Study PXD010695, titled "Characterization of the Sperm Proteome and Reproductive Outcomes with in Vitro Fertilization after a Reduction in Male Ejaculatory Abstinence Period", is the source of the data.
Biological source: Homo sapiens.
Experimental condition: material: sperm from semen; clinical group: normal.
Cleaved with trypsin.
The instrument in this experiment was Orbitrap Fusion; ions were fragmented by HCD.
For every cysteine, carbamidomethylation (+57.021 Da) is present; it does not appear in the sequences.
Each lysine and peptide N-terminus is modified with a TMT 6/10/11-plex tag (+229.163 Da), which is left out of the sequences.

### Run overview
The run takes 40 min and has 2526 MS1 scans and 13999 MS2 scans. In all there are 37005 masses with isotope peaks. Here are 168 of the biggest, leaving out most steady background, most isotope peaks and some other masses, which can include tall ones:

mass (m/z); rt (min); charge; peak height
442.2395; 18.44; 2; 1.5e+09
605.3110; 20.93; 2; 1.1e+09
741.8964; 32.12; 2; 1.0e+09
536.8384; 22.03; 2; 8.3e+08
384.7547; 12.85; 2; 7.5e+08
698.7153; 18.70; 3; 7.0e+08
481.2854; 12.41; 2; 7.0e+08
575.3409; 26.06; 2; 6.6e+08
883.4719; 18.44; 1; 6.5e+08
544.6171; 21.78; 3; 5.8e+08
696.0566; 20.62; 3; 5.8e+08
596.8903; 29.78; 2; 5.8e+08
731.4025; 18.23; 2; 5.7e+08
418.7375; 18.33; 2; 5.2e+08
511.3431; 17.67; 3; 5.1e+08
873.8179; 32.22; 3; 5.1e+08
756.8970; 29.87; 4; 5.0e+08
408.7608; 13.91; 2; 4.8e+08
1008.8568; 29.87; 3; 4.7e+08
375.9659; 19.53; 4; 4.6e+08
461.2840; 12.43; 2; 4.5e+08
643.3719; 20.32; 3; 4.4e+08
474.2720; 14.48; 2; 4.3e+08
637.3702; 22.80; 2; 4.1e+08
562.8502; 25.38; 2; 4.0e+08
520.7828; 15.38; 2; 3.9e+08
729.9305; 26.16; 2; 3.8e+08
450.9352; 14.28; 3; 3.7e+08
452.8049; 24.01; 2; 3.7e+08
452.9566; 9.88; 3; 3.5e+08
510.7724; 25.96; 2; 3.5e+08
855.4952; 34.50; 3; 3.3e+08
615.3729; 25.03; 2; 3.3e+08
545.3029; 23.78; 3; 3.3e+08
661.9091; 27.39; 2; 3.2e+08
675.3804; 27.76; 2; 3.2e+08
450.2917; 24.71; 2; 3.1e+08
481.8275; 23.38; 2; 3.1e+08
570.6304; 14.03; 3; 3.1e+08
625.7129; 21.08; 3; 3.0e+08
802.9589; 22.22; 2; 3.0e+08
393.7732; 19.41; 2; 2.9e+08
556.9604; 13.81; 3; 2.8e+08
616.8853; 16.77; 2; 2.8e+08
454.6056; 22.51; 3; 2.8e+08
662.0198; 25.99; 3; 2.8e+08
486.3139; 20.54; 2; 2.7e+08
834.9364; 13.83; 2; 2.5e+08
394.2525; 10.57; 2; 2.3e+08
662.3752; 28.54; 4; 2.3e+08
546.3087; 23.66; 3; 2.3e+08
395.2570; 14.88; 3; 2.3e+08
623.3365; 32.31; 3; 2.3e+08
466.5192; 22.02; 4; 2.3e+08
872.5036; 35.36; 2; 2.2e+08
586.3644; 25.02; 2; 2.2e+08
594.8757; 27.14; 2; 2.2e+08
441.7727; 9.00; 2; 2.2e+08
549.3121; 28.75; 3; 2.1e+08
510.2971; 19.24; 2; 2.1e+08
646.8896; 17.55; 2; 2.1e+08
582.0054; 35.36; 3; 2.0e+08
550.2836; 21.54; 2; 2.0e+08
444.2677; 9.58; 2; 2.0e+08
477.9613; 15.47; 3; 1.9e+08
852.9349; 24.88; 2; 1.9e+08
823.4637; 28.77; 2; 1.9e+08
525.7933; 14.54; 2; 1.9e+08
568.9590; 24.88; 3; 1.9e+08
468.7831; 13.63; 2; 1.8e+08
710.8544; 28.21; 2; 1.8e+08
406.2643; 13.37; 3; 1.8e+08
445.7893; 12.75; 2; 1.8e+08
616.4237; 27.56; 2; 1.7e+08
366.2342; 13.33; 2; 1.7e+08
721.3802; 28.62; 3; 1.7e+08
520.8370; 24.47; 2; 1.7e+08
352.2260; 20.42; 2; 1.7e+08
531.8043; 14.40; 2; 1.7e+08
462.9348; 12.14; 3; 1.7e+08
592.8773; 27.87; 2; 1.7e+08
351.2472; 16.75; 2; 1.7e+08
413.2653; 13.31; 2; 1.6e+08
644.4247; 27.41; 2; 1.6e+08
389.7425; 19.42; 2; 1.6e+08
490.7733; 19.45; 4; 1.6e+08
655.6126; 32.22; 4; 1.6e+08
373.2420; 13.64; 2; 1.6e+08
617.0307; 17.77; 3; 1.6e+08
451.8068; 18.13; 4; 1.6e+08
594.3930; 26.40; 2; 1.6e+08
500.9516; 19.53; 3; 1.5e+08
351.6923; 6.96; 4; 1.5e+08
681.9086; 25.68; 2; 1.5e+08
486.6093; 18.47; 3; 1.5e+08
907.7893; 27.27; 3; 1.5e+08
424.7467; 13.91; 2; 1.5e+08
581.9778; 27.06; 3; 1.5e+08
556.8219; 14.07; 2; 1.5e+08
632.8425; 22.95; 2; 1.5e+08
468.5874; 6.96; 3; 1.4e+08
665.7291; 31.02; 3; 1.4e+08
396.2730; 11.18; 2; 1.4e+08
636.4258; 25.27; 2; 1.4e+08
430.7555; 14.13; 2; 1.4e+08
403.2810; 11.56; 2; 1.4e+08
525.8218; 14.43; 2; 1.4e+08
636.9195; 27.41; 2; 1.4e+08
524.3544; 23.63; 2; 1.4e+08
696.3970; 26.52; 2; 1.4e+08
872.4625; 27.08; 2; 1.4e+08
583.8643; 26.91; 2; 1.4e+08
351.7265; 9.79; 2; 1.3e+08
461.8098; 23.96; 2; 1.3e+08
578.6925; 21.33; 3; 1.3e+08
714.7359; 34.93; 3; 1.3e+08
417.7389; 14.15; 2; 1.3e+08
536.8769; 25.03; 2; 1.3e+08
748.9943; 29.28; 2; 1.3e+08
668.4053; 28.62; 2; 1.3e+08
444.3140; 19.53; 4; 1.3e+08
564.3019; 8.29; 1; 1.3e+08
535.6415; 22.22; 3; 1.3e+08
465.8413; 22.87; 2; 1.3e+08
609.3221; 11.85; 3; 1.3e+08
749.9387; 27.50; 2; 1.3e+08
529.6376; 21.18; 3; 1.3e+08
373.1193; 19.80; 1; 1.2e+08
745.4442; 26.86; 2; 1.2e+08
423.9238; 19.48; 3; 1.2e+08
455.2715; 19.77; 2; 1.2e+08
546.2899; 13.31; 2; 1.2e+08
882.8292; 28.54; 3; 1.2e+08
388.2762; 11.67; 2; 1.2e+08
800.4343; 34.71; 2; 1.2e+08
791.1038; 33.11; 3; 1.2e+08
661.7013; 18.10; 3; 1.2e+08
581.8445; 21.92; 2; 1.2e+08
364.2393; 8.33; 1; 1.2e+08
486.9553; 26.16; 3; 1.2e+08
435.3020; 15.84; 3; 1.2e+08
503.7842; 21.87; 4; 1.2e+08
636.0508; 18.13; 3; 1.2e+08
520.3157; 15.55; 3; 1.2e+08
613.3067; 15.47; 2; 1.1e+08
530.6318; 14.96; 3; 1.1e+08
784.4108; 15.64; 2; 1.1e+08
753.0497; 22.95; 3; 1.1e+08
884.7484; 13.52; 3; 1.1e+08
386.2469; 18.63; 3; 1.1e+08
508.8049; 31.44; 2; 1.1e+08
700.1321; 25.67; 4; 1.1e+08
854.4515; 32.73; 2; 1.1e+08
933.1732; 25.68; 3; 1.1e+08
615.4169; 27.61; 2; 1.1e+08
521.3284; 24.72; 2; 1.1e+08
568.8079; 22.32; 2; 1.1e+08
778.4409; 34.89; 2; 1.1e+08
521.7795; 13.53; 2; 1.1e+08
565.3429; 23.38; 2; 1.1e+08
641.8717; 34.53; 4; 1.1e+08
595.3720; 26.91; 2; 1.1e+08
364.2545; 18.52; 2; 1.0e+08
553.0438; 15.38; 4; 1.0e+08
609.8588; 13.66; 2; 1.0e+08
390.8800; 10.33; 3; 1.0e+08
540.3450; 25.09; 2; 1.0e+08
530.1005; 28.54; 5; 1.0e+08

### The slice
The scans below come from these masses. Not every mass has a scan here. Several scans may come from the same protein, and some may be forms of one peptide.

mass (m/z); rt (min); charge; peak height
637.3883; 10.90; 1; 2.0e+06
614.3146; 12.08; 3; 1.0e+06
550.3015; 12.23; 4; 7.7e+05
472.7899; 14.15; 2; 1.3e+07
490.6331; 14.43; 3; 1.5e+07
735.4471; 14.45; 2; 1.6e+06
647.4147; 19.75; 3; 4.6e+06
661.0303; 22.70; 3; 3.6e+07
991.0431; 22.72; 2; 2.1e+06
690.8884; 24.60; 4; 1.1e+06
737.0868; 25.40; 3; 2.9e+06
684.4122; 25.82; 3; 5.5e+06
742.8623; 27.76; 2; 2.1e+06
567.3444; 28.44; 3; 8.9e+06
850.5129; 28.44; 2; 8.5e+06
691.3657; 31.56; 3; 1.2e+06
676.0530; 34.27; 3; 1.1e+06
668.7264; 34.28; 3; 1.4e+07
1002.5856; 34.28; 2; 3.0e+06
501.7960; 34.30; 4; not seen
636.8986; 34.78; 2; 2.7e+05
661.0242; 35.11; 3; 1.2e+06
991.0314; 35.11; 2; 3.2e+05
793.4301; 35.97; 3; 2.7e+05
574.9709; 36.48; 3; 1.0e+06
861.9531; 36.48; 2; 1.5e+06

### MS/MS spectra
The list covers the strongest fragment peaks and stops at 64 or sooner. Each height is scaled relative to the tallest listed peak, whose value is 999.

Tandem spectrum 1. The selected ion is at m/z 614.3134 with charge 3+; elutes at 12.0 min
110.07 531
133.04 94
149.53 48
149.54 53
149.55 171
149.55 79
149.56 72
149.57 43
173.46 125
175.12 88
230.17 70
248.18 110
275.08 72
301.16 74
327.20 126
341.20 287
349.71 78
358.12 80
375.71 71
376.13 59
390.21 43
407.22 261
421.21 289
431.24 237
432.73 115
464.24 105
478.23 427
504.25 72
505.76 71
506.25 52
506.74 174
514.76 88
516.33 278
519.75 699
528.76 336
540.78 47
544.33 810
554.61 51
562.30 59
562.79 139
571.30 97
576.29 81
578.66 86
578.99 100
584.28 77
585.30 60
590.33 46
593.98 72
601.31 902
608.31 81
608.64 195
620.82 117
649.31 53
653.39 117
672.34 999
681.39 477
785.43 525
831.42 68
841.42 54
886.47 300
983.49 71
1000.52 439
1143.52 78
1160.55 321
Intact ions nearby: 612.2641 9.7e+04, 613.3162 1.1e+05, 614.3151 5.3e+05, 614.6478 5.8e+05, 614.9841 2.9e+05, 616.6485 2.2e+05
Fragment assignments: 175.12 = y(1) +R; 390.21 = y(4) +AGS; 504.25 = y(5) +N; 601.31 = y(6) +P; 301.16 = y(6)++; 672.34 = y(7) +A; 785.43 = y(8) +I; 886.47 = y(9) +T; 1000.52 = y(10) +N; 1160.55 = y(11) +C; 649.31 = y(12)++ +H; 431.24 = b(2) +SN; 544.33 = b(3) +I; 681.39 = b(4) +H; 341.20 = b(4)++; 841.42 = b(5) +C; 421.21 = b(5)++; 478.23 = b(6)++ +N; 528.76 = b(7)++ +T; 585.30 = b(8)++ +I; 620.82 = b(9)++ +A; 584.28 = y(6)-NH3; 983.49 = y(10)-NH3; 1143.52 = y(11)-NH3; 519.75 = b(7)-H2O++; 576.29 = b(8)-H2O++; 516.33 = a(3); 653.39 = a(4); 608.31 = precursor-H2O+++; 608.64 = precursor-NH3+++; 275.08 = internal-CN; 358.12 = internal-CNT-H2O; 376.13 = internal-CNT; 110.07 = Imm-H; 133.04 = Imm-C(cam); 230.17 = intact tag
Match: SNIHCNTIAPNAGSR [very strong, 99%]
From: Peroxisomal multifunctional enzyme type 2 (HSD17B4, P51659)

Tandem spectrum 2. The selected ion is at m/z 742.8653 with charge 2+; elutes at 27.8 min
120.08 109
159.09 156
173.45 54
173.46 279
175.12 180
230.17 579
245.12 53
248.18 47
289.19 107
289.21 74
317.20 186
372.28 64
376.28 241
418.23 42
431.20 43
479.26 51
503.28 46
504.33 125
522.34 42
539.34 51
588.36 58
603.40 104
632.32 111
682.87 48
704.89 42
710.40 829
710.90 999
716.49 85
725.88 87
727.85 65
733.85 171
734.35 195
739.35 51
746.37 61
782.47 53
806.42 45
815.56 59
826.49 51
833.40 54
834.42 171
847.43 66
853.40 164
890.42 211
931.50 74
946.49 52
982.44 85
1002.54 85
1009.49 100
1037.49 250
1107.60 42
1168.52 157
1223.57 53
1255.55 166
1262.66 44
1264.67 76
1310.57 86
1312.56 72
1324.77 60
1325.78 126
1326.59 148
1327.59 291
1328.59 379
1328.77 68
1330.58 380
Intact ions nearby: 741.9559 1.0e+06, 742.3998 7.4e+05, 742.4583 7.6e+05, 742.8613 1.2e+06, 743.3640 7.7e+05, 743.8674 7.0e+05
Fragment assignments: 175.12 = y(1) +R; 739.35 = y(6); 853.40 = y(7) +N; 982.44 = y(8) +E; 1168.52 = y(9) +W; 317.20 = b(1) +S; 503.28 = b(2) +W; 632.32 = b(3) +E; 746.37 = b(4) +N; 833.40 = b(5) +S; 890.42 = b(6) +G; 1037.49 = b(7) +F; 1223.57 = b(8) +W; 245.12 = y(2)-NH3; 431.20 = y(3)-NH3; 289.21 = a(1); 1009.49 = a(7); 733.85 = precursor-H2O++; 734.35 = precursor-NH3++; 120.08 = Imm-F; 159.09 = Imm-W; 230.17 = intact tag
Match: SWENSGFWSR [strong, 90%]
From: MYCBP-associated protein (MYCBPAP, Q8TBZ2)

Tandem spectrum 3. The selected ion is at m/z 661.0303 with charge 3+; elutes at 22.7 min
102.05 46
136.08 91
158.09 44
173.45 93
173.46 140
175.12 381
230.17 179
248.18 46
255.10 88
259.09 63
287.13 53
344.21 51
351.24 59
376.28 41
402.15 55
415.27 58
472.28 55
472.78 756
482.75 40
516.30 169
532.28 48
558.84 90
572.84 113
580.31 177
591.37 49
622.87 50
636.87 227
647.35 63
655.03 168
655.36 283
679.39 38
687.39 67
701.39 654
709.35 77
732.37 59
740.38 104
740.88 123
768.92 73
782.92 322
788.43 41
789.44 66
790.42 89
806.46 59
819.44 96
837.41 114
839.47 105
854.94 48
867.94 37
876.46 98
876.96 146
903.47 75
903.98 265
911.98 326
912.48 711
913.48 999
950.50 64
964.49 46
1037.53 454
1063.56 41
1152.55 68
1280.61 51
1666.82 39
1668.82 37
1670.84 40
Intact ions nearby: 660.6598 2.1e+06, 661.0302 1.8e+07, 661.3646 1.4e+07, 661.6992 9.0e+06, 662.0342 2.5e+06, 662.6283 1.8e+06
Fragment assignments: 175.12 = y(1) +R; 580.31 = y(4) +YLE; 709.35 = y(5) +E; 837.41 = y(6) +Q; 950.50 = y(7) +L; 1037.53 = y(8) +S; 1152.55 = y(9) +D; 1280.61 = y(10) +Q; 819.44 = y(11)++ +K; 344.21 = b(1) +N; 351.24 = b(2)++ +K; 415.27 = b(3)++ +Q; 472.78 = b(4)++ +D; 516.30 = b(5)++ +S; 572.84 = b(6)++ +L; 636.87 = b(7)++ +Q; 701.39 = b(8)++ +E; 782.92 = b(9)++ +Y; 839.47 = b(10)++ +L; 903.98 = b(11)++ +E; 158.09 = y(1)-NH3; 287.13 = y(2)-NH3; 655.03 = precursor-H2O+++; 655.36 = precursor-NH3+++; 102.05 = Imm-E; 136.08 = Imm-Y; 230.17 = intact tag
Match: NKQDSLQEYLER [very strong, 99%]
From: Thioredoxin domain-containing protein 3 (NME8, Q8N427)

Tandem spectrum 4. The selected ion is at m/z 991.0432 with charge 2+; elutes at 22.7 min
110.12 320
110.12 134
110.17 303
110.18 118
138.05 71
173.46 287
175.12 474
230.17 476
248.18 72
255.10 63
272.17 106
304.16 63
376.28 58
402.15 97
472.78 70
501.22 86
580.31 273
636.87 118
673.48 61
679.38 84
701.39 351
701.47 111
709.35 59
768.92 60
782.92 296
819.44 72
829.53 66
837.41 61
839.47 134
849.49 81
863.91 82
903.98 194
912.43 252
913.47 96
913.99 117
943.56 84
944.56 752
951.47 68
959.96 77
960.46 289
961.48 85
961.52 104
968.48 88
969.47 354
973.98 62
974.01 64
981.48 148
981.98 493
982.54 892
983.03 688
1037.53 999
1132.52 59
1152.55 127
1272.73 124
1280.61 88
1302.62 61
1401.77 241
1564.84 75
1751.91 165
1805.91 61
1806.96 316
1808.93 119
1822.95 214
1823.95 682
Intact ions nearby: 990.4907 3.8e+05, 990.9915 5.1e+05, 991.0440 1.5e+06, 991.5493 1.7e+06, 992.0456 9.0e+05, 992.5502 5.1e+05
Same neutral mass as scan 3, in a different charge state and at about the same time. Shared peaks include that scan's y(1), y(4), y(5), y(6), y(8), y(9), y(10) and y(11)++.
Fragment assignments: 175.12 = y(1) +R; 304.16 = y(2) +E; 580.31 = y(4) +YL; 709.35 = y(5) +E; 837.41 = y(6) +Q; 1037.53 = y(8) +SL; 1152.55 = y(9) +D; 1280.61 = y(10) +Q; 819.44 = y(11)++ +K; 701.47 = b(2) +NK; 829.53 = b(3) +Q; 944.56 = b(4) +D; 1272.73 = b(7) +SLQ; 636.87 = b(7)++; 1401.77 = b(8) +E; 701.39 = b(8)++; 1564.84 = b(9) +Y; 782.92 = b(9)++; 839.47 = b(10)++ +L; 1806.96 = b(11) +E; 903.98 = b(11)++; 673.48 = a(2); 230.17 = intact tag
Match: NKQDSLQEYLER [very strong, 99%]
From: Thioredoxin domain-containing protein 3 (NME8, Q8N427)

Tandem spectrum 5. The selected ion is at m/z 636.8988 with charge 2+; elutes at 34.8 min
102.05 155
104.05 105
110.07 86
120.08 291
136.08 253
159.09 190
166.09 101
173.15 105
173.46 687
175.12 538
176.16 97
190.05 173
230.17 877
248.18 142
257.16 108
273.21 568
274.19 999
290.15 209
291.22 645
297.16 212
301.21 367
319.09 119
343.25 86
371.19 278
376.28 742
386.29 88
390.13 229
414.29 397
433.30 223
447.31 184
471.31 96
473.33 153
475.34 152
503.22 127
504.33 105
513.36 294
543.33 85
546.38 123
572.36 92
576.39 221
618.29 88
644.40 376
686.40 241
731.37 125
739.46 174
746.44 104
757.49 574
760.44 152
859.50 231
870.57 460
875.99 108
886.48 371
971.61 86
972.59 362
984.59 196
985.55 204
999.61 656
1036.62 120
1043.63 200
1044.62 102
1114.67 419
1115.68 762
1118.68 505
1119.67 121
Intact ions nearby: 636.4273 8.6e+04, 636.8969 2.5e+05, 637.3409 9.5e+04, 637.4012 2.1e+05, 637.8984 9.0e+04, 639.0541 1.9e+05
Fragment assignments: 175.12 = y(1) +R; 274.19 = y(2) +V; 760.44 = y(6); 859.50 = y(7) +V; 972.59 = y(8) +L; 301.21 = b(1) +A; 414.29 = b(2) +L; 513.36 = b(3) +V; 644.40 = b(4) +M; 757.49 = b(5) +L; 870.57 = b(6) +L; 999.61 = b(7) +E; 257.16 = y(2)-NH3; 273.21 = a(1); 386.29 = a(2); 971.61 = a(7); 102.05 = Imm-E; 104.05 = Imm-M; 230.17 = intact tag
Match: ALVMLLEVR [very strong, 99%]
From: Transportin-1 (TNPO1, Q92973) (or a close relative)

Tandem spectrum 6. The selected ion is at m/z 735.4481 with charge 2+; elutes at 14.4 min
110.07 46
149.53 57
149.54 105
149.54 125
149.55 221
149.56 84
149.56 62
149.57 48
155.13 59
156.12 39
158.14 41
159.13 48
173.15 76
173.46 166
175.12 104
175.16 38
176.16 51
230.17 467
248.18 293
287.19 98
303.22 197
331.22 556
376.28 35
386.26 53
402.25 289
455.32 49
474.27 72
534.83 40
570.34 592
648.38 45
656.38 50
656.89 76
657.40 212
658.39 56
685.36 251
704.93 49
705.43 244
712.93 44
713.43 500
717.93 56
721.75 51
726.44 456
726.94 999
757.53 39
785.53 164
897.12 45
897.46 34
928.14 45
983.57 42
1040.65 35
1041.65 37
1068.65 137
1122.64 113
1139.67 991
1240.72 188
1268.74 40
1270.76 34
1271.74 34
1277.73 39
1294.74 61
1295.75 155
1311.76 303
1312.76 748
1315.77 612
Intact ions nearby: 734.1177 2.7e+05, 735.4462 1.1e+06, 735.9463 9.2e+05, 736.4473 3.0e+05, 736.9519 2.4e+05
Fragment assignments: 175.12 = y(1) +R; 402.25 = y(4) +LGG; 685.36 = y(7) +PGE; 1139.67 = y(9) +PK; 570.34 = y(9)++; 331.22 = b(1) +T; 785.53 = b(3) +PK; 1068.65 = b(6) +PGE; 534.83 = b(6)++; 1122.64 = y(9)-NH3; 303.22 = a(1); 757.53 = a(3); 1040.65 = a(6); 726.44 = precursor-H2O++; 726.94 = precursor-NH3++; 455.32 = internal-PK; 230.17 = intact tag; 1041.65 = a(6) M+1
Match: TPKPGELGGR [strong, 90%]
From: Peptide-N(4)-(N-acetyl-beta-glucosaminyl)asparagine amidase (NGLY1, Q96IV0)

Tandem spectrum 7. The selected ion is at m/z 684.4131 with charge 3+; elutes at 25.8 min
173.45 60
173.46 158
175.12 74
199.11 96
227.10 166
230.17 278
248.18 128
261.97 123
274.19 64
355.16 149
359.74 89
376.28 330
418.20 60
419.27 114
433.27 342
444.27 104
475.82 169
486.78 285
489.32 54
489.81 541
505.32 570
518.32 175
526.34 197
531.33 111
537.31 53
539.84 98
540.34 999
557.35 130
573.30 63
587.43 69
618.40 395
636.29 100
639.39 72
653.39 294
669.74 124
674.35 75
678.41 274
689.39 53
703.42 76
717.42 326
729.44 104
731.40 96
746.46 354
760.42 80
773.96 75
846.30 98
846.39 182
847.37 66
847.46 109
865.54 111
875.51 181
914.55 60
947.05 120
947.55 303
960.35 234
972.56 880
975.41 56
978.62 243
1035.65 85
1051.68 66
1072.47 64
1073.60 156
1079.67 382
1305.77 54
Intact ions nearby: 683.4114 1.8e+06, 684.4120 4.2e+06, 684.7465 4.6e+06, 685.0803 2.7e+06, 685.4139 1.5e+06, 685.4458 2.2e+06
Fragment assignments: 376.28 = y(1) +K; 505.32 = y(2) +E; 618.40 = y(3) +I; 746.46 = y(4) +Q; 875.51 = y(5) +E; 972.56 = y(6) +P; 486.78 = y(6)++; 1073.60 = y(7) +T; 537.31 = y(7)++; 587.43 = b(1) +K; 359.74 = b(2)++ +M; 865.54 = b(3) +F; 433.27 = b(3)++; 978.62 = b(4) +L; 489.81 = b(4)++; 1079.67 = b(5) +T; 540.34 = b(5)++; 1305.77 = b(7) +PE; 653.39 = b(7)++; 717.42 = b(8)++ +Q; 773.96 = b(9)++ +I; 729.44 = y(4)-NH3; 531.33 = b(5)-H2O++; 1051.68 = a(5); 678.41 = precursor-H2O+++; 199.11 = internal-TP; 227.10 = internal-PE; 355.16 = internal-PEQ; 230.17 = intact tag
Match: KMFLTPEQIEK [very strong, 99%]
From: Thioredoxin domain-containing protein 3 (NME8, Q8N427)

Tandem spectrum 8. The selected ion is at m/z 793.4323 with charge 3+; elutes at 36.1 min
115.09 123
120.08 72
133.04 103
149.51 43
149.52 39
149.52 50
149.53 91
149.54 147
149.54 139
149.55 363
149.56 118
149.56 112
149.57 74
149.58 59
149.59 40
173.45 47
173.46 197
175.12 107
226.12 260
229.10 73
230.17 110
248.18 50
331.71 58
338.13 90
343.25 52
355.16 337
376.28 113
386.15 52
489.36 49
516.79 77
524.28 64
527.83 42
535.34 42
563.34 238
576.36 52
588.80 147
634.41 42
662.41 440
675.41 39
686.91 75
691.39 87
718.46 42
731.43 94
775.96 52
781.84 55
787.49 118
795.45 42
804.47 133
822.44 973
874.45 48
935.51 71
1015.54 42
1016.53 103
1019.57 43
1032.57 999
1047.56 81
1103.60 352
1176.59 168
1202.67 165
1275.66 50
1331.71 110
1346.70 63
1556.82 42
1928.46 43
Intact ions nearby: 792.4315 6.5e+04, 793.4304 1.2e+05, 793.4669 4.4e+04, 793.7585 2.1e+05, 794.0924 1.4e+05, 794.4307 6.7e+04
Fragment assignments: 175.12 = y(1) +R; 691.39 = y(5); 804.47 = y(6) +L; 935.51 = y(7) +M; 1032.57 = y(8) +P; 516.79 = y(8)++; 1103.60 = y(9) +A; 1202.67 = y(10) +V; 1331.71 = y(11) +E; 1556.82 = y(13) +PQ; 343.25 = b(1) +L; 563.34 = b(3) +GY; 662.41 = b(4) +V; 822.44 = b(5) +C; 1047.56 = b(7) +PQ; 1176.59 = b(8) +E; 1275.66 = b(9) +V; 1346.70 = b(10) +A; 1015.54 = y(8)-NH3; 535.34 = a(3); 634.41 = a(4); 226.12 = internal-PQ; 229.10 = internal-PM; 355.16 = internal-PQE; 386.15 = internal-CPQ; 120.08 = Imm-F; 133.04 = Imm-C(cam); 230.17 = intact tag
Match: LGYVCPQEVAPMLQQFIR [strong, 90%]
From: Transportin-1 (TNPO1, Q92973) (or a close relative)

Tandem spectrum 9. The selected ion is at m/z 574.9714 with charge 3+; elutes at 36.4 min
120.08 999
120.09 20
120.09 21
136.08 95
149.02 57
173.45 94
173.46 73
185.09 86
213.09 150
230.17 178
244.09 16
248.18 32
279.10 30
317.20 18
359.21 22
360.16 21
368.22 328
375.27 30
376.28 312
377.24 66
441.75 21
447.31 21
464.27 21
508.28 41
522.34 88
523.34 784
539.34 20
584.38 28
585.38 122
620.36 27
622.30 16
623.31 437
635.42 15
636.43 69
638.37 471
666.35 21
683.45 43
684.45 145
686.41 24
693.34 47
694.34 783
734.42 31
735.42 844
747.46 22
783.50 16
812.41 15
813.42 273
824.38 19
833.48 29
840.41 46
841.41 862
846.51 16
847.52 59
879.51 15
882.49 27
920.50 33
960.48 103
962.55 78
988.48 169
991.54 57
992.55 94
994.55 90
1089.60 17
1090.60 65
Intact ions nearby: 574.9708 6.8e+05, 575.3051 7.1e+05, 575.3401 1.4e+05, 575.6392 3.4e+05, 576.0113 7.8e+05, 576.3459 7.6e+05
Fragment assignments: 376.28 = y(1) +K; 523.34 = y(2) +F; 638.37 = y(3) +D; 735.42 = y(4) +P; 368.22 = y(4)++; 882.49 = y(5) +F; 441.75 = y(5)++; 377.24 = b(1) +F; 508.28 = b(2) +M; 623.31 = b(3) +D; 694.34 = b(4) +A; 841.41 = b(5) +F; 988.48 = b(6) +F; 620.36 = y(3)-H2O; 359.21 = y(4)-H2O++; 666.35 = a(4); 813.42 = a(5); 960.48 = a(6); 185.09 = internal-PD-CO; 213.09 = internal-PD; 360.16 = internal-FPD; 120.08 = Imm-F; 230.17 = intact tag
Match: FMDAFFPDFK [very strong, 99%]
From: Thioredoxin domain-containing protein 3 (NME8, Q8N427)

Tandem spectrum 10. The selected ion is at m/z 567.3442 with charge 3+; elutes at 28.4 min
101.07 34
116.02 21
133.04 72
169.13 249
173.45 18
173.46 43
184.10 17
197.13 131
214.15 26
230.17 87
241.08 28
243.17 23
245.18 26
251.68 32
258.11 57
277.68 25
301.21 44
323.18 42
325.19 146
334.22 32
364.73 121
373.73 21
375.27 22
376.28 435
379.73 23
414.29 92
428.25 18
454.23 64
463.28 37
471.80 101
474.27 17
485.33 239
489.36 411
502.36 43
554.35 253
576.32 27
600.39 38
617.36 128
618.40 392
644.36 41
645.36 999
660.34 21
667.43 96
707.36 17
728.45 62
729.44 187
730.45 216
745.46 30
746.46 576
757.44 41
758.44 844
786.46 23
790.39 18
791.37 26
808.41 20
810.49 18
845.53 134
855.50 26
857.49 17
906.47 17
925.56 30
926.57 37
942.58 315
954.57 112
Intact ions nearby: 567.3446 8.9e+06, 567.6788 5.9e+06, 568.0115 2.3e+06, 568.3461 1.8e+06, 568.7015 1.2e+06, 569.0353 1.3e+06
Fragment assignments: 376.28 = y(1) +K; 489.36 = y(2) +L; 245.18 = y(2)++; 618.40 = y(3) +E; 746.46 = y(4) +Q; 373.73 = y(4)++; 845.53 = y(5) +V; 942.58 = y(6) +P; 471.80 = y(6)++; 301.21 = b(1) +A; 414.29 = b(2) +L; 485.33 = b(3) +A; 645.36 = b(4) +C; 758.44 = b(5) +I; 855.50 = b(6) +P; 954.57 = b(7) +V; 600.39 = y(3)-H2O; 728.45 = y(4)-H2O; 729.44 = y(4)-NH3; 364.73 = y(4)-H2O++; 925.56 = y(6)-NH3; 463.28 = y(6)-NH3++; 617.36 = a(4); 730.45 = a(5); 926.57 = a(7); 169.13 = internal-PV-CO; 197.13 = internal-PV; 258.11 = internal-QE; 325.19 = internal-PVQ; 454.23 = internal-PVQE; 101.07 = Imm-Q; 133.04 = Imm-C(cam); 230.17 = intact tag
Match: ALACIPVQELK [very strong, 99%]
From: Peptide-N(4)-(N-acetyl-beta-glucosaminyl)asparagine amidase (NGLY1, Q96IV0)

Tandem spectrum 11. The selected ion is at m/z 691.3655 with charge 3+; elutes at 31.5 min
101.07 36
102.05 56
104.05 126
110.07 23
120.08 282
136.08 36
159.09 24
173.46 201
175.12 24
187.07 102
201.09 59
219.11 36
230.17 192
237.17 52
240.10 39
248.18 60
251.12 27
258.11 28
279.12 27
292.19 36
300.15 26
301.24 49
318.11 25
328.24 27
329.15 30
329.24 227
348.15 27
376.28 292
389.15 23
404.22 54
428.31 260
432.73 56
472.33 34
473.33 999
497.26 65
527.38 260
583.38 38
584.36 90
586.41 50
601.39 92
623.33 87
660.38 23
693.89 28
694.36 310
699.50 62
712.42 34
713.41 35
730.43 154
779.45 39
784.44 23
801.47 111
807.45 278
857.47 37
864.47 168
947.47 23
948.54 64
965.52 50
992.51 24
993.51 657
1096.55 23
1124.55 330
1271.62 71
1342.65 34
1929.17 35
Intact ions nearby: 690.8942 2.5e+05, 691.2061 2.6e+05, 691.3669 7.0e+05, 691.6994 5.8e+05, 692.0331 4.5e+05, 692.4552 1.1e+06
Fragment assignments: 376.28 = y(1) +K; 473.33 = y(2) +P; 237.17 = y(2)++; 601.39 = y(3) +Q; 730.43 = y(4) +E; 801.47 = y(5) +A; 948.54 = y(6) +F; 623.33 = b(3) +TYE; 694.36 = b(4) +A; 807.45 = b(5) +I; 864.47 = b(6) +G; 993.51 = b(7) +E; 1124.55 = b(8) +M; 1271.62 = b(9) +F; 1342.65 = b(10) +A; 583.38 = y(3)-H2O; 584.36 = y(3)-NH3; 712.42 = y(4)-H2O; 784.44 = y(5)-NH3; 779.45 = a(5); 965.52 = a(7); 1096.55 = a(8); 187.07 = internal-GE; 201.09 = internal-EA; 219.11 = internal-FA; 240.10 = internal-EQ-H2O; 251.12 = internal-MF-CO; 258.11 = internal-EQ; 279.12 = internal-MF; 300.15 = internal-IGE; 318.11 = internal-GEM; 329.15 = internal-AEQ; 348.15 = internal-FAE; 101.07 = Imm-Q; 102.05 = Imm-E; 104.05 = Imm-M; 120.08 = Imm-F; 136.08 = Imm-Y; 230.17 = intact tag
Match: TYEAIGEMFAEQPK [very strong, 99%]
From: Sorting nexin-33 (SNX33, Q8WV41)

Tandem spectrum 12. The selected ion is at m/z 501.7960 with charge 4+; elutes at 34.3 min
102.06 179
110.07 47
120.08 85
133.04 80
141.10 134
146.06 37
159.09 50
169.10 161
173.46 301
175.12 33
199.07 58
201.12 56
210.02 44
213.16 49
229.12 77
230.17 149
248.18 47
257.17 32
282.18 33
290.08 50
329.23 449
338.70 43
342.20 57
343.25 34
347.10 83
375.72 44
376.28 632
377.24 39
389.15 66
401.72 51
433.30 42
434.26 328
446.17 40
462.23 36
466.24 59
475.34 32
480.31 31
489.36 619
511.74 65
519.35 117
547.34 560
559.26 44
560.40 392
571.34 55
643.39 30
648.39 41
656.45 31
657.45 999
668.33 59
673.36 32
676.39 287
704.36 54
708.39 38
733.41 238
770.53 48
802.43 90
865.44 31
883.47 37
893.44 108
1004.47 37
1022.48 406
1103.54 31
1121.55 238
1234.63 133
Fragment assignments: 376.28 = y(1) +K; 489.36 = y(2) +L; 560.40 = y(3) +A; 657.45 = y(4) +P; 329.23 = y(4)++; 770.53 = y(5) +I; 377.24 = b(1) +F; 434.26 = b(2) +G; 547.34 = b(3) +L; 676.39 = b(4) +E; 733.41 = b(5) +G; 893.44 = b(6) +C; 1022.48 = b(7) +E; 1121.55 = b(8) +V; 1234.63 = b(9) +L; 1004.47 = b(7)-H2O; 1103.54 = b(8)-H2O; 519.35 = a(3); 648.39 = a(4); 865.44 = a(6); 141.10 = internal-PA-CO; 169.10 = internal-PA; 201.12 = internal-EV-CO; 213.16 = internal-VL; 229.12 = internal-EV; 282.18 = internal-IPA; 290.08 = internal-CE; 342.20 = internal-EVL; 347.10 = internal-EGC; 389.15 = internal-CEV; 446.17 = internal-GCEV; 102.06 = Imm-E; 120.08 = Imm-F; 133.04 = Imm-C(cam); 230.17 = intact tag
Match: FGLEGCEVLIPALK [very strong, 99%]
From: 2-oxoglutarate dehydrogenase complex component E1 (OGDH, Q02218)

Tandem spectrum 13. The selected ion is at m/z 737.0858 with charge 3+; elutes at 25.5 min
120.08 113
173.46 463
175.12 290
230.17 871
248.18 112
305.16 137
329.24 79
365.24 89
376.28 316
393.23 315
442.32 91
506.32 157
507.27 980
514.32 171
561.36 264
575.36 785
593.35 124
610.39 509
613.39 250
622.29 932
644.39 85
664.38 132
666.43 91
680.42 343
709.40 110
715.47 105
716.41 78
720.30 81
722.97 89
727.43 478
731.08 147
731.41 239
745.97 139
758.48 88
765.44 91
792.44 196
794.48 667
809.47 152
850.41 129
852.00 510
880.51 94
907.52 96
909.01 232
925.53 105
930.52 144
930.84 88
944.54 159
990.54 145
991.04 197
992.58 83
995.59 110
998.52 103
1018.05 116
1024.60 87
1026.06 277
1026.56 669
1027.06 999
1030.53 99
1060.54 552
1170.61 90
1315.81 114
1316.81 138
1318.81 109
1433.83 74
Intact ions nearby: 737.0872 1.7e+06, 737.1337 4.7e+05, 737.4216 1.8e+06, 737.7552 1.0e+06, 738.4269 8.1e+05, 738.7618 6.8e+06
Fragment assignments: 175.12 = y(1) +R; 507.27 = y(4) +GQF; 622.29 = y(5) +D; 850.41 = y(7) +LN(deam); 1060.54 = y(9) +PL; 709.40 = y(10)++ +K; 909.01 = y(14)++; 393.23 = b(1) +Y; 506.32 = b(2) +L; 593.35 = b(3) +S; 664.38 = b(4) +A; 792.44 = b(5) +Q; 575.36 = b(6)++ +K; 680.42 = b(8)++ +PL; 794.48 = b(10)++ +LN(deam); 852.00 = b(11)++ +D; 880.51 = b(12)++ +G; 944.54 = b(13)++ +Q; 305.16 = y(2)-NH3; 720.30 = y(6)-NH3; 365.24 = a(1); 731.08 = precursor-H2O+++; 731.41 = precursor-NH3+++; 644.39 = internal-SAQK; 120.08 = Imm-F; 230.17 = intact tag
Match: YLSAQKPLLN(deam)DGQFR [very strong, 99%]
From: Carnitine O-palmitoyltransferase 2, mitochondrial (CPT2, P23786)

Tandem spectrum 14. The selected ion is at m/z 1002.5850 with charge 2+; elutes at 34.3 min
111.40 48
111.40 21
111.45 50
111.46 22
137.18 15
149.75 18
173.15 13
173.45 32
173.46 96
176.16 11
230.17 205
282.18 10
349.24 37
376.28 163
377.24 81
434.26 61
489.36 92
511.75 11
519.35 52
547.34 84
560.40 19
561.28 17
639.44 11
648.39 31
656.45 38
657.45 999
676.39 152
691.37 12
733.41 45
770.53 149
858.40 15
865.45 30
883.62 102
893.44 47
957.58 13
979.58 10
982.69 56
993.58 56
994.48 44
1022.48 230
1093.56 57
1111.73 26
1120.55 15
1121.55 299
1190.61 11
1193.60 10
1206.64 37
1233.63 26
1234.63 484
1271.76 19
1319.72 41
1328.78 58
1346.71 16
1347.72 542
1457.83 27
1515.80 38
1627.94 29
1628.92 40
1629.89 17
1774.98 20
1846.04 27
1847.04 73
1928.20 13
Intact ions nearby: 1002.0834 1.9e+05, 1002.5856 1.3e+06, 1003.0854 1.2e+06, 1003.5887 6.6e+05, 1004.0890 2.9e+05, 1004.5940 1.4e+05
Same neutral mass as scan 12, at another charge and at about the same time. Recurring here: scan 12's b(7), b(8), b(9), y(1), y(2), y(3), y(4) and y(5).
Fragment assignments: 376.28 = y(1) +K; 489.36 = y(2) +L; 560.40 = y(3) +A; 657.45 = y(4) +P; 770.53 = y(5) +I; 883.62 = y(6) +L; 982.69 = y(7) +V; 1111.73 = y(8) +E; 1271.76 = y(9) +C; 1328.78 = y(10) +G; 1457.83 = y(11) +E; 1627.94 = y(13) +GL; 377.24 = b(1) +F; 434.26 = b(2) +G; 547.34 = b(3) +L; 676.39 = b(4) +E; 733.41 = b(5) +G; 893.44 = b(6) +C; 1022.48 = b(7) +E; 1121.55 = b(8) +V; 1234.63 = b(9) +L; 1347.72 = b(10) +I; 1515.80 = b(12) +PA; 639.44 = y(4)-H2O; 349.24 = a(1); 519.35 = a(3); 648.39 = a(4); 865.45 = a(6); 994.48 = a(7); 1093.56 = a(8); 1206.64 = a(9); 1319.72 = a(10); 993.58 = precursor-H2O++; 282.18 = internal-IPA; 230.17 = intact tag
Match: FGLEGCEVLIPALK [very strong, 99%]
From: 2-oxoglutarate dehydrogenase complex component E1 (OGDH, Q02218)

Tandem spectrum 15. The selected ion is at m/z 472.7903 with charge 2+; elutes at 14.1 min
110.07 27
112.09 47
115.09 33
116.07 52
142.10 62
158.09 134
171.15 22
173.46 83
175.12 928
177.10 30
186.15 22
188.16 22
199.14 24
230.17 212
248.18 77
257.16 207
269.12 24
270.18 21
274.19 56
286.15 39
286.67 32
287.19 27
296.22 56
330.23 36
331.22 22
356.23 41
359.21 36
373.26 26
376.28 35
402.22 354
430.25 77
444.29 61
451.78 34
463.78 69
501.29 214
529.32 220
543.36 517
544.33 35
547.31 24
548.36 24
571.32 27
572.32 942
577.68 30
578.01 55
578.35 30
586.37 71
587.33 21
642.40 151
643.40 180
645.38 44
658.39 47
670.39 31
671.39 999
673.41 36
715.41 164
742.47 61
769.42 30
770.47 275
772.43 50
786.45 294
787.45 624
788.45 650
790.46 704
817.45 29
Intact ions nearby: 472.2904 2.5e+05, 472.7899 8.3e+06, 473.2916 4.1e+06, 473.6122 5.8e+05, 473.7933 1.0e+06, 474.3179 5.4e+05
Fragment assignments: 175.12 = y(1) +R; 274.19 = y(2) +V; 373.26 = y(3) +V; 444.29 = y(4) +A; 543.36 = y(5) +V; 658.39 = y(6) +D; 287.19 = b(1) +G; 402.22 = b(2) +D; 501.29 = b(3) +V; 572.32 = b(4) +A; 671.39 = b(5) +V; 770.47 = b(6) +V; 158.09 = y(1)-NH3; 257.16 = y(2)-NH3; 356.23 = y(3)-NH3; 544.33 = a(4); 643.40 = a(5); 742.47 = a(6); 463.78 = precursor-H2O++; 171.15 = internal-VV-CO; 199.14 = internal-VV; 270.18 = internal-VAV; 112.09 = Imm-R-NH3; 230.17 = intact tag
Match: GDVAVVR [very strong, 99%]
From: Trifunctional enzyme subunit alpha, mitochondrial (HADHA, P40939)

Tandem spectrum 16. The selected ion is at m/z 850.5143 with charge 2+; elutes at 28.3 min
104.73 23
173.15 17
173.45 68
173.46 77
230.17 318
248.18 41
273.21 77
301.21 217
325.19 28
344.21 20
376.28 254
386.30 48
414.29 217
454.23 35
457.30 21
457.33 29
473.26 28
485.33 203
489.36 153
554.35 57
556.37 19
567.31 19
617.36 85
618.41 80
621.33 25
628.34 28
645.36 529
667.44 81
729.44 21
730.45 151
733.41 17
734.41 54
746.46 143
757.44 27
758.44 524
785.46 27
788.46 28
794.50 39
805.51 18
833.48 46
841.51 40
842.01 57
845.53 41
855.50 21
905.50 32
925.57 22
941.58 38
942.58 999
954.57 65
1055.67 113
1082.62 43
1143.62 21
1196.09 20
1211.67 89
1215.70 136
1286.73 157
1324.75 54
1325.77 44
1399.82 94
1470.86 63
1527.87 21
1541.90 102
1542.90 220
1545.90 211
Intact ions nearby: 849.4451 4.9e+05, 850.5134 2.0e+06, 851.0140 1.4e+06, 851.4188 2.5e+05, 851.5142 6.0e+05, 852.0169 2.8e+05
The same neutral mass as scan 10, at another charge and at about the same time. Recurring here: scan 10's b(6), b(7), y(1), y(2), y(3), y(4), y(5) and y(6).
Fragment assignments: 376.28 = y(1) +K; 489.36 = y(2) +L; 618.41 = y(3) +E; 746.46 = y(4) +Q; 845.53 = y(5) +V; 942.58 = y(6) +P; 1055.67 = y(7) +I; 1215.70 = y(8) +C; 1286.73 = y(9) +A; 1399.82 = y(10) +L; 301.21 = b(1) +A; 414.29 = b(2) +L; 485.33 = b(3) +A; 645.36 = b(4) +C; 758.44 = b(5) +I; 855.50 = b(6) +P; 954.57 = b(7) +V; 1082.62 = b(8) +Q; 1211.67 = b(9) +E; 1324.75 = b(10) +L; 729.44 = y(4)-NH3; 273.21 = a(1); 386.30 = a(2); 457.33 = a(3); 617.36 = a(4); 730.45 = a(5); 841.51 = precursor-H2O++; 842.01 = precursor-NH3++; 325.19 = internal-PVQ; 454.23 = internal-PVQE; 567.31 = internal-PVQEL; 230.17 = intact tag
Match: ALACIPVQELK [very strong, 99%]
From: Peptide-N(4)-(N-acetyl-beta-glucosaminyl)asparagine amidase (NGLY1, Q96IV0)
Looks chimeric with: NLVFSDGYVVK [z=2] - 457.30 = b(2); 556.37 = b(3); 794.50 = y(5); 905.50 = b(6); 1143.62 = y(8)

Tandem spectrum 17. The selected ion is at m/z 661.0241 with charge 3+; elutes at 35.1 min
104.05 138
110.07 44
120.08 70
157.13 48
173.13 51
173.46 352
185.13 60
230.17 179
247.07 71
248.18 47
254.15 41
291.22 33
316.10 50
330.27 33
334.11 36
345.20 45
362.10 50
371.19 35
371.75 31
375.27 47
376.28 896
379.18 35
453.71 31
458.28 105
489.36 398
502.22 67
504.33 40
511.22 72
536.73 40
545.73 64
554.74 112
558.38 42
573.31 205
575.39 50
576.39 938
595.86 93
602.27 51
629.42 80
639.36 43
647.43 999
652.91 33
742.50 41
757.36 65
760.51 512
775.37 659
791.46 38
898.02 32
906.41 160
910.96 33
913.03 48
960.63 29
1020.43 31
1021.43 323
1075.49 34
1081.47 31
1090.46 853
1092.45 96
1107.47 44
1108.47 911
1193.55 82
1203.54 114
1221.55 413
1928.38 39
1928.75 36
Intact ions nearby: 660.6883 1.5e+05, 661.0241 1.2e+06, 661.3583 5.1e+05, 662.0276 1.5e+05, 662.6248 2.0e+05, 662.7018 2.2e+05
Fragment assignments: 376.28 = y(1) +K; 489.36 = y(2) +L; 576.39 = y(3) +S; 647.43 = y(4) +A; 760.51 = y(5) +L; 960.63 = y(7) +SI; 345.20 = b(1) +D; 458.28 = b(2) +L; 573.31 = b(3) +N(deam); 775.37 = b(5) +SD; 906.41 = b(6) +M; 1021.43 = b(7) +D; 1108.47 = b(8) +S; 1221.55 = b(9) +I; 558.38 = y(3)-H2O; 629.42 = y(4)-H2O; 742.50 = y(5)-H2O; 371.75 = y(5)-H2O++; 757.36 = b(5)-H2O; 1090.46 = b(8)-H2O; 1203.54 = b(9)-H2O; 1193.55 = a(9); 157.13 = internal-LA-CO; 185.13 = internal-LA; 247.07 = internal-DM; 316.10 = internal-SDM-H2O; 334.11 = internal-SDM; 362.10 = internal-DMD; 104.05 = Imm-M; 230.17 = intact tag
Match: DLN(deam)SDMDSILASLK [very strong, 99%]
From: Trifunctional enzyme subunit alpha, mitochondrial (HADHA, P40939)

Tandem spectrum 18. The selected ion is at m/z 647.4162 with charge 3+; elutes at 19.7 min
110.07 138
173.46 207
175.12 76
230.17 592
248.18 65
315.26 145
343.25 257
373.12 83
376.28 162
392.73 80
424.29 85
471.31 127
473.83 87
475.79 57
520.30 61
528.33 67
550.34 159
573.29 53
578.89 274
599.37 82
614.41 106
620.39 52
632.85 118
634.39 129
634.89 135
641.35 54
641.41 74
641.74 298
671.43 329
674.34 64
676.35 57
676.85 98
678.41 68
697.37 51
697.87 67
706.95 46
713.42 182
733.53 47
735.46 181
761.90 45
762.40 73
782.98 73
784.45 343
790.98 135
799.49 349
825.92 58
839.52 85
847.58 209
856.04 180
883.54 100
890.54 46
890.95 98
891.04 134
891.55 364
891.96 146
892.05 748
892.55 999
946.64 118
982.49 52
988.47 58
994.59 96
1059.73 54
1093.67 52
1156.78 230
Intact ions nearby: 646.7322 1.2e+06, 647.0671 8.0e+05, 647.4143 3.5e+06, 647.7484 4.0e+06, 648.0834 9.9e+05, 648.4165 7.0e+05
Fragment assignments: 376.28 = y(1) +K; 733.53 = y(2) +K; 847.58 = y(3) +N; 424.29 = y(3)++; 946.64 = y(4) +V; 473.83 = y(4)++; 1059.73 = y(5) +L; 1156.78 = y(6) +P; 578.89 = y(6)++; 614.41 = y(7)++ +A; 671.43 = y(8)++ +N; 706.95 = y(9)++ +A; 735.46 = y(10)++ +G; 799.49 = y(11)++ +Q; 343.25 = b(1) +I; 471.31 = b(2) +Q; 528.33 = b(3) +G; 599.37 = b(4) +A; 713.42 = b(5) +N; 784.45 = b(6) +A; 994.59 = b(8) +PL; 1093.67 = b(9) +V; 782.98 = b(11)++ +NK; 790.98 = y(11)-NH3++; 315.26 = a(1); 641.41 = precursor-H2O+++; 641.74 = precursor-NH3+++; 230.17 = intact tag
Match: IQGANAPLVNKK [very strong, 99%]
From: Thioredoxin domain-containing protein 3 (NME8, Q8N427)

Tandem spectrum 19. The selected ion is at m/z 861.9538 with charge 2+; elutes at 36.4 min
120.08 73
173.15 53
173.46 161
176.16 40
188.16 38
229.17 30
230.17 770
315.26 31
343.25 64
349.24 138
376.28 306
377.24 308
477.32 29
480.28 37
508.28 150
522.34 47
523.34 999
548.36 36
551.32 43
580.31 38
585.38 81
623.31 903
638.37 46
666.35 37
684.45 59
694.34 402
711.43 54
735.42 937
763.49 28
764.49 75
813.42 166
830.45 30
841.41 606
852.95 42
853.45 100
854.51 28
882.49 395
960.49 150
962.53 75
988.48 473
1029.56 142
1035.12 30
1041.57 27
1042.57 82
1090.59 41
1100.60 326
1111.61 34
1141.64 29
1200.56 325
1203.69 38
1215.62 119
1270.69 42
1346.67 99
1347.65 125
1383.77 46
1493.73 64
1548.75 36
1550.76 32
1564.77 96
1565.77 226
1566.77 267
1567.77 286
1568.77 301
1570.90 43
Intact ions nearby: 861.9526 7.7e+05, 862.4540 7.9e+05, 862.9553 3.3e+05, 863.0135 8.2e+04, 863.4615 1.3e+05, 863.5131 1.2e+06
The same neutral mass as scan 9, at another charge and at about the same time. Recurring here: that scan's b(4), b(5), b(6), y(1), y(2), y(3), y(4) and y(5).
Fragment assignments: 376.28 = y(1) +K; 523.34 = y(2) +F; 638.37 = y(3) +D; 735.42 = y(4) +P; 882.49 = y(5) +F; 1029.56 = y(6) +F; 1100.60 = y(7) +A; 1215.62 = y(8) +D; 1346.67 = y(9) +M; 377.24 = b(1) +F; 508.28 = b(2) +M; 623.31 = b(3) +D; 694.34 = b(4) +A; 841.41 = b(5) +F; 988.48 = b(6) +F; 1200.56 = b(8) +PD; 349.24 = a(1); 480.28 = a(2); 666.35 = a(4); 813.42 = a(5); 960.49 = a(6); 852.95 = precursor-H2O++; 853.45 = precursor-NH3++; 120.08 = Imm-F; 230.17 = intact tag
Match: FMDAFFPDFK [very strong, 99%]
From: Thioredoxin domain-containing protein 3 (NME8, Q8N427)

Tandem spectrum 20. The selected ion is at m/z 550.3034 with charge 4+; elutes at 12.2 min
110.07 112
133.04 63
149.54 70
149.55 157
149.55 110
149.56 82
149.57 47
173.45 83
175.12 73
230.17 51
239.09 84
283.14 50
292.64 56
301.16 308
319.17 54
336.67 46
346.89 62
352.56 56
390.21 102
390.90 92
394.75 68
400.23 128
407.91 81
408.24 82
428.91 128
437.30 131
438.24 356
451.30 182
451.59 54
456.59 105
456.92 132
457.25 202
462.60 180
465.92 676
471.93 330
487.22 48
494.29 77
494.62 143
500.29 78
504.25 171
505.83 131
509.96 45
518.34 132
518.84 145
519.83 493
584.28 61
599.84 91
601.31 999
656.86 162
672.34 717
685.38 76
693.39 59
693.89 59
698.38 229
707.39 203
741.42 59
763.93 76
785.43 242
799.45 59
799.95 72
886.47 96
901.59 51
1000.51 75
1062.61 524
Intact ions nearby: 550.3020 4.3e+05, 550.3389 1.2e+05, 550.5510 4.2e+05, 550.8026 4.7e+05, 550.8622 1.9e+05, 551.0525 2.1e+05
Relative to scan 1, the neutral mass is about 357.27 Da heavier. Recurring here: that scan's y(4), y(5), y(6), y(6)++, y(7), y(8), y(9) and y(10). Shifted by that mass, divided by the ion's charge: scan 1's b(3) to 901.59 (b(4) here), b(4)++ to 519.83 (b(5)++ here), b(5)++ to 599.84 (b(6)++ here), b(6)++ to 656.86 (b(7)++ here), b(7)++ to 707.39 (b(8)++ here).
Fragment assignments: 175.12 = y(1) +R; 319.17 = y(3) +GS; 390.21 = y(4) +A; 504.25 = y(5) +N; 601.31 = y(6) +P; 301.16 = y(6)++; 672.34 = y(7) +A; 336.67 = y(7)++; 785.43 = y(8) +I; 886.47 = y(9) +T; 1000.51 = y(10) +N; 394.75 = b(3)++ +KSN; 901.59 = b(4) +I; 451.30 = b(4)++; 519.83 = b(5)++ +H; 346.89 = b(5)+++; 599.84 = b(6)++ +C; 400.23 = b(6)+++; 656.86 = b(7)++ +N; 438.24 = b(7)+++; 707.39 = b(8)++ +T; 471.93 = b(8)+++; 763.93 = b(9)++ +I; 799.45 = b(10)++ +A; 487.22 = y(5)-NH3; 584.28 = y(6)-NH3; 292.64 = y(6)-NH3++; 698.38 = b(8)-H2O++; 283.14 = internal-APN; 110.07 = Imm-H; 133.04 = Imm-C(cam); 230.17 = intact tag; 799.95 = b(10)++ M+1
Match: KSNIHCNTIAPNAGSR [very strong, 99%]
From: Peroxisomal multifunctional enzyme type 2 (HSD17B4, P51659)

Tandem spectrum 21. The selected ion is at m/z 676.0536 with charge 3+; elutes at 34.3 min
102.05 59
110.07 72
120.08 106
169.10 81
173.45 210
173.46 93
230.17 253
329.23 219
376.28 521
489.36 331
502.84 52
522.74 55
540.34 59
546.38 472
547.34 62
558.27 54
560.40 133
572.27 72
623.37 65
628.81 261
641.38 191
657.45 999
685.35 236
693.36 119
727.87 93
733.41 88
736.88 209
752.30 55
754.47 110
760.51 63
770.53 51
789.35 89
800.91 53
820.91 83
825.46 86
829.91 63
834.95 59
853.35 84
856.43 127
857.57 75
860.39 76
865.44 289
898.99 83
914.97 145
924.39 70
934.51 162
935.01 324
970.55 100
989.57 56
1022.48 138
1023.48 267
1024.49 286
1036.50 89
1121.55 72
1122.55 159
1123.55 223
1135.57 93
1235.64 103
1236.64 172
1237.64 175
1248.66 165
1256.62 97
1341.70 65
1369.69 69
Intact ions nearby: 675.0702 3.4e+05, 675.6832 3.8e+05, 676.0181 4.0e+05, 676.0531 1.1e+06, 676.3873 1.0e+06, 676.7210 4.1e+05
Fragment assignments: none
Match: unknown

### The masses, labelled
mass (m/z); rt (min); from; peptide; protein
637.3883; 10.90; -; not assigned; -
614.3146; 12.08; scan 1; SNIHCNTIAPNAGSR; HSD17B4
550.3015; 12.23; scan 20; KSNIHCNTIAPNAGSR; HSD17B4
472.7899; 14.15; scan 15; GDVAVVR; HADHA
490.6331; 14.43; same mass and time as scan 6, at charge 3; TPKPGELGGR; NGLY1
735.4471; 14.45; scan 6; TPKPGELGGR; NGLY1
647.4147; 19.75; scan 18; IQGANAPLVNKK; NME8
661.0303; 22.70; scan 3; NKQDSLQEYLER; NME8
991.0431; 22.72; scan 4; NKQDSLQEYLER; NME8
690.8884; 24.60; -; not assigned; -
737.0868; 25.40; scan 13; YLSAQKPLLN(deam)DGQFR; CPT2
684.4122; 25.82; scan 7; KMFLTPEQIEK; NME8
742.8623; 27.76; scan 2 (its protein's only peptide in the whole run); SWENSGFWSR; MYCBPAP (rests on one peptide)
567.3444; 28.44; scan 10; ALACIPVQELK; NGLY1
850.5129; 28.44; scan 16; ALACIPVQELK; NGLY1
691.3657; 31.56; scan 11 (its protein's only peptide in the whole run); TYEAIGEMFAEQPK; SNX33 (rests on one peptide)
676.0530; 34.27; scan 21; not assigned; -
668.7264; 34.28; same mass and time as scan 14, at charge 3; FGLEGCEVLIPALK; OGDH
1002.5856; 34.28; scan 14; FGLEGCEVLIPALK; OGDH
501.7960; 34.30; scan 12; FGLEGCEVLIPALK; OGDH
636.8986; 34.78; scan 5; ALVMLLEVR; TNPO1 (or a close relative)
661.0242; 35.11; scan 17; DLN(deam)SDMDSILASLK; HADHA
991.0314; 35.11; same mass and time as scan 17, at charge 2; DLN(deam)SDMDSILASLK; HADHA
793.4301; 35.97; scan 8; LGYVCPQEVAPMLQQFIR; TNPO1 (or a close relative)
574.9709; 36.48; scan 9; FMDAFFPDFK; NME8
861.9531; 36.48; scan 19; FMDAFFPDFK; NME8

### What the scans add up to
- Scans 1 and 20: 2 peptides of Peroxisomal multifunctional enzyme type 2 (HSD17B4, P51659). These scans cover residues 184-199 of its 736 residues.
- Scans 3, 4, 7, 9, 18 and 19: 4 peptides of Thioredoxin domain-containing protein 3 (NME8, Q8N427). These scans cover residues 98-109, 269-280, 299-308 and 485-495 of its 588 residues.
- Scans 5 and 8: 2 peptides of Transportin-1 (TNPO1, Q92973). These scans cover residues 246-254 and 786-803 of its 898 residues. Each could also come from a close relative.
- Scans 6, 10 and 16: 2 peptides of Peptide-N(4)-(N-acetyl-beta-glucosaminyl)asparagine amidase (NGLY1, Q96IV0). These scans cover residues 194-204 and 449-458 of its 654 residues.
- Scans 15 and 17: 2 peptides of Trifunctional enzyme subunit alpha, mitochondrial (HADHA, P40939). These scans cover residues 47-53 and 647-660 of its 763 residues.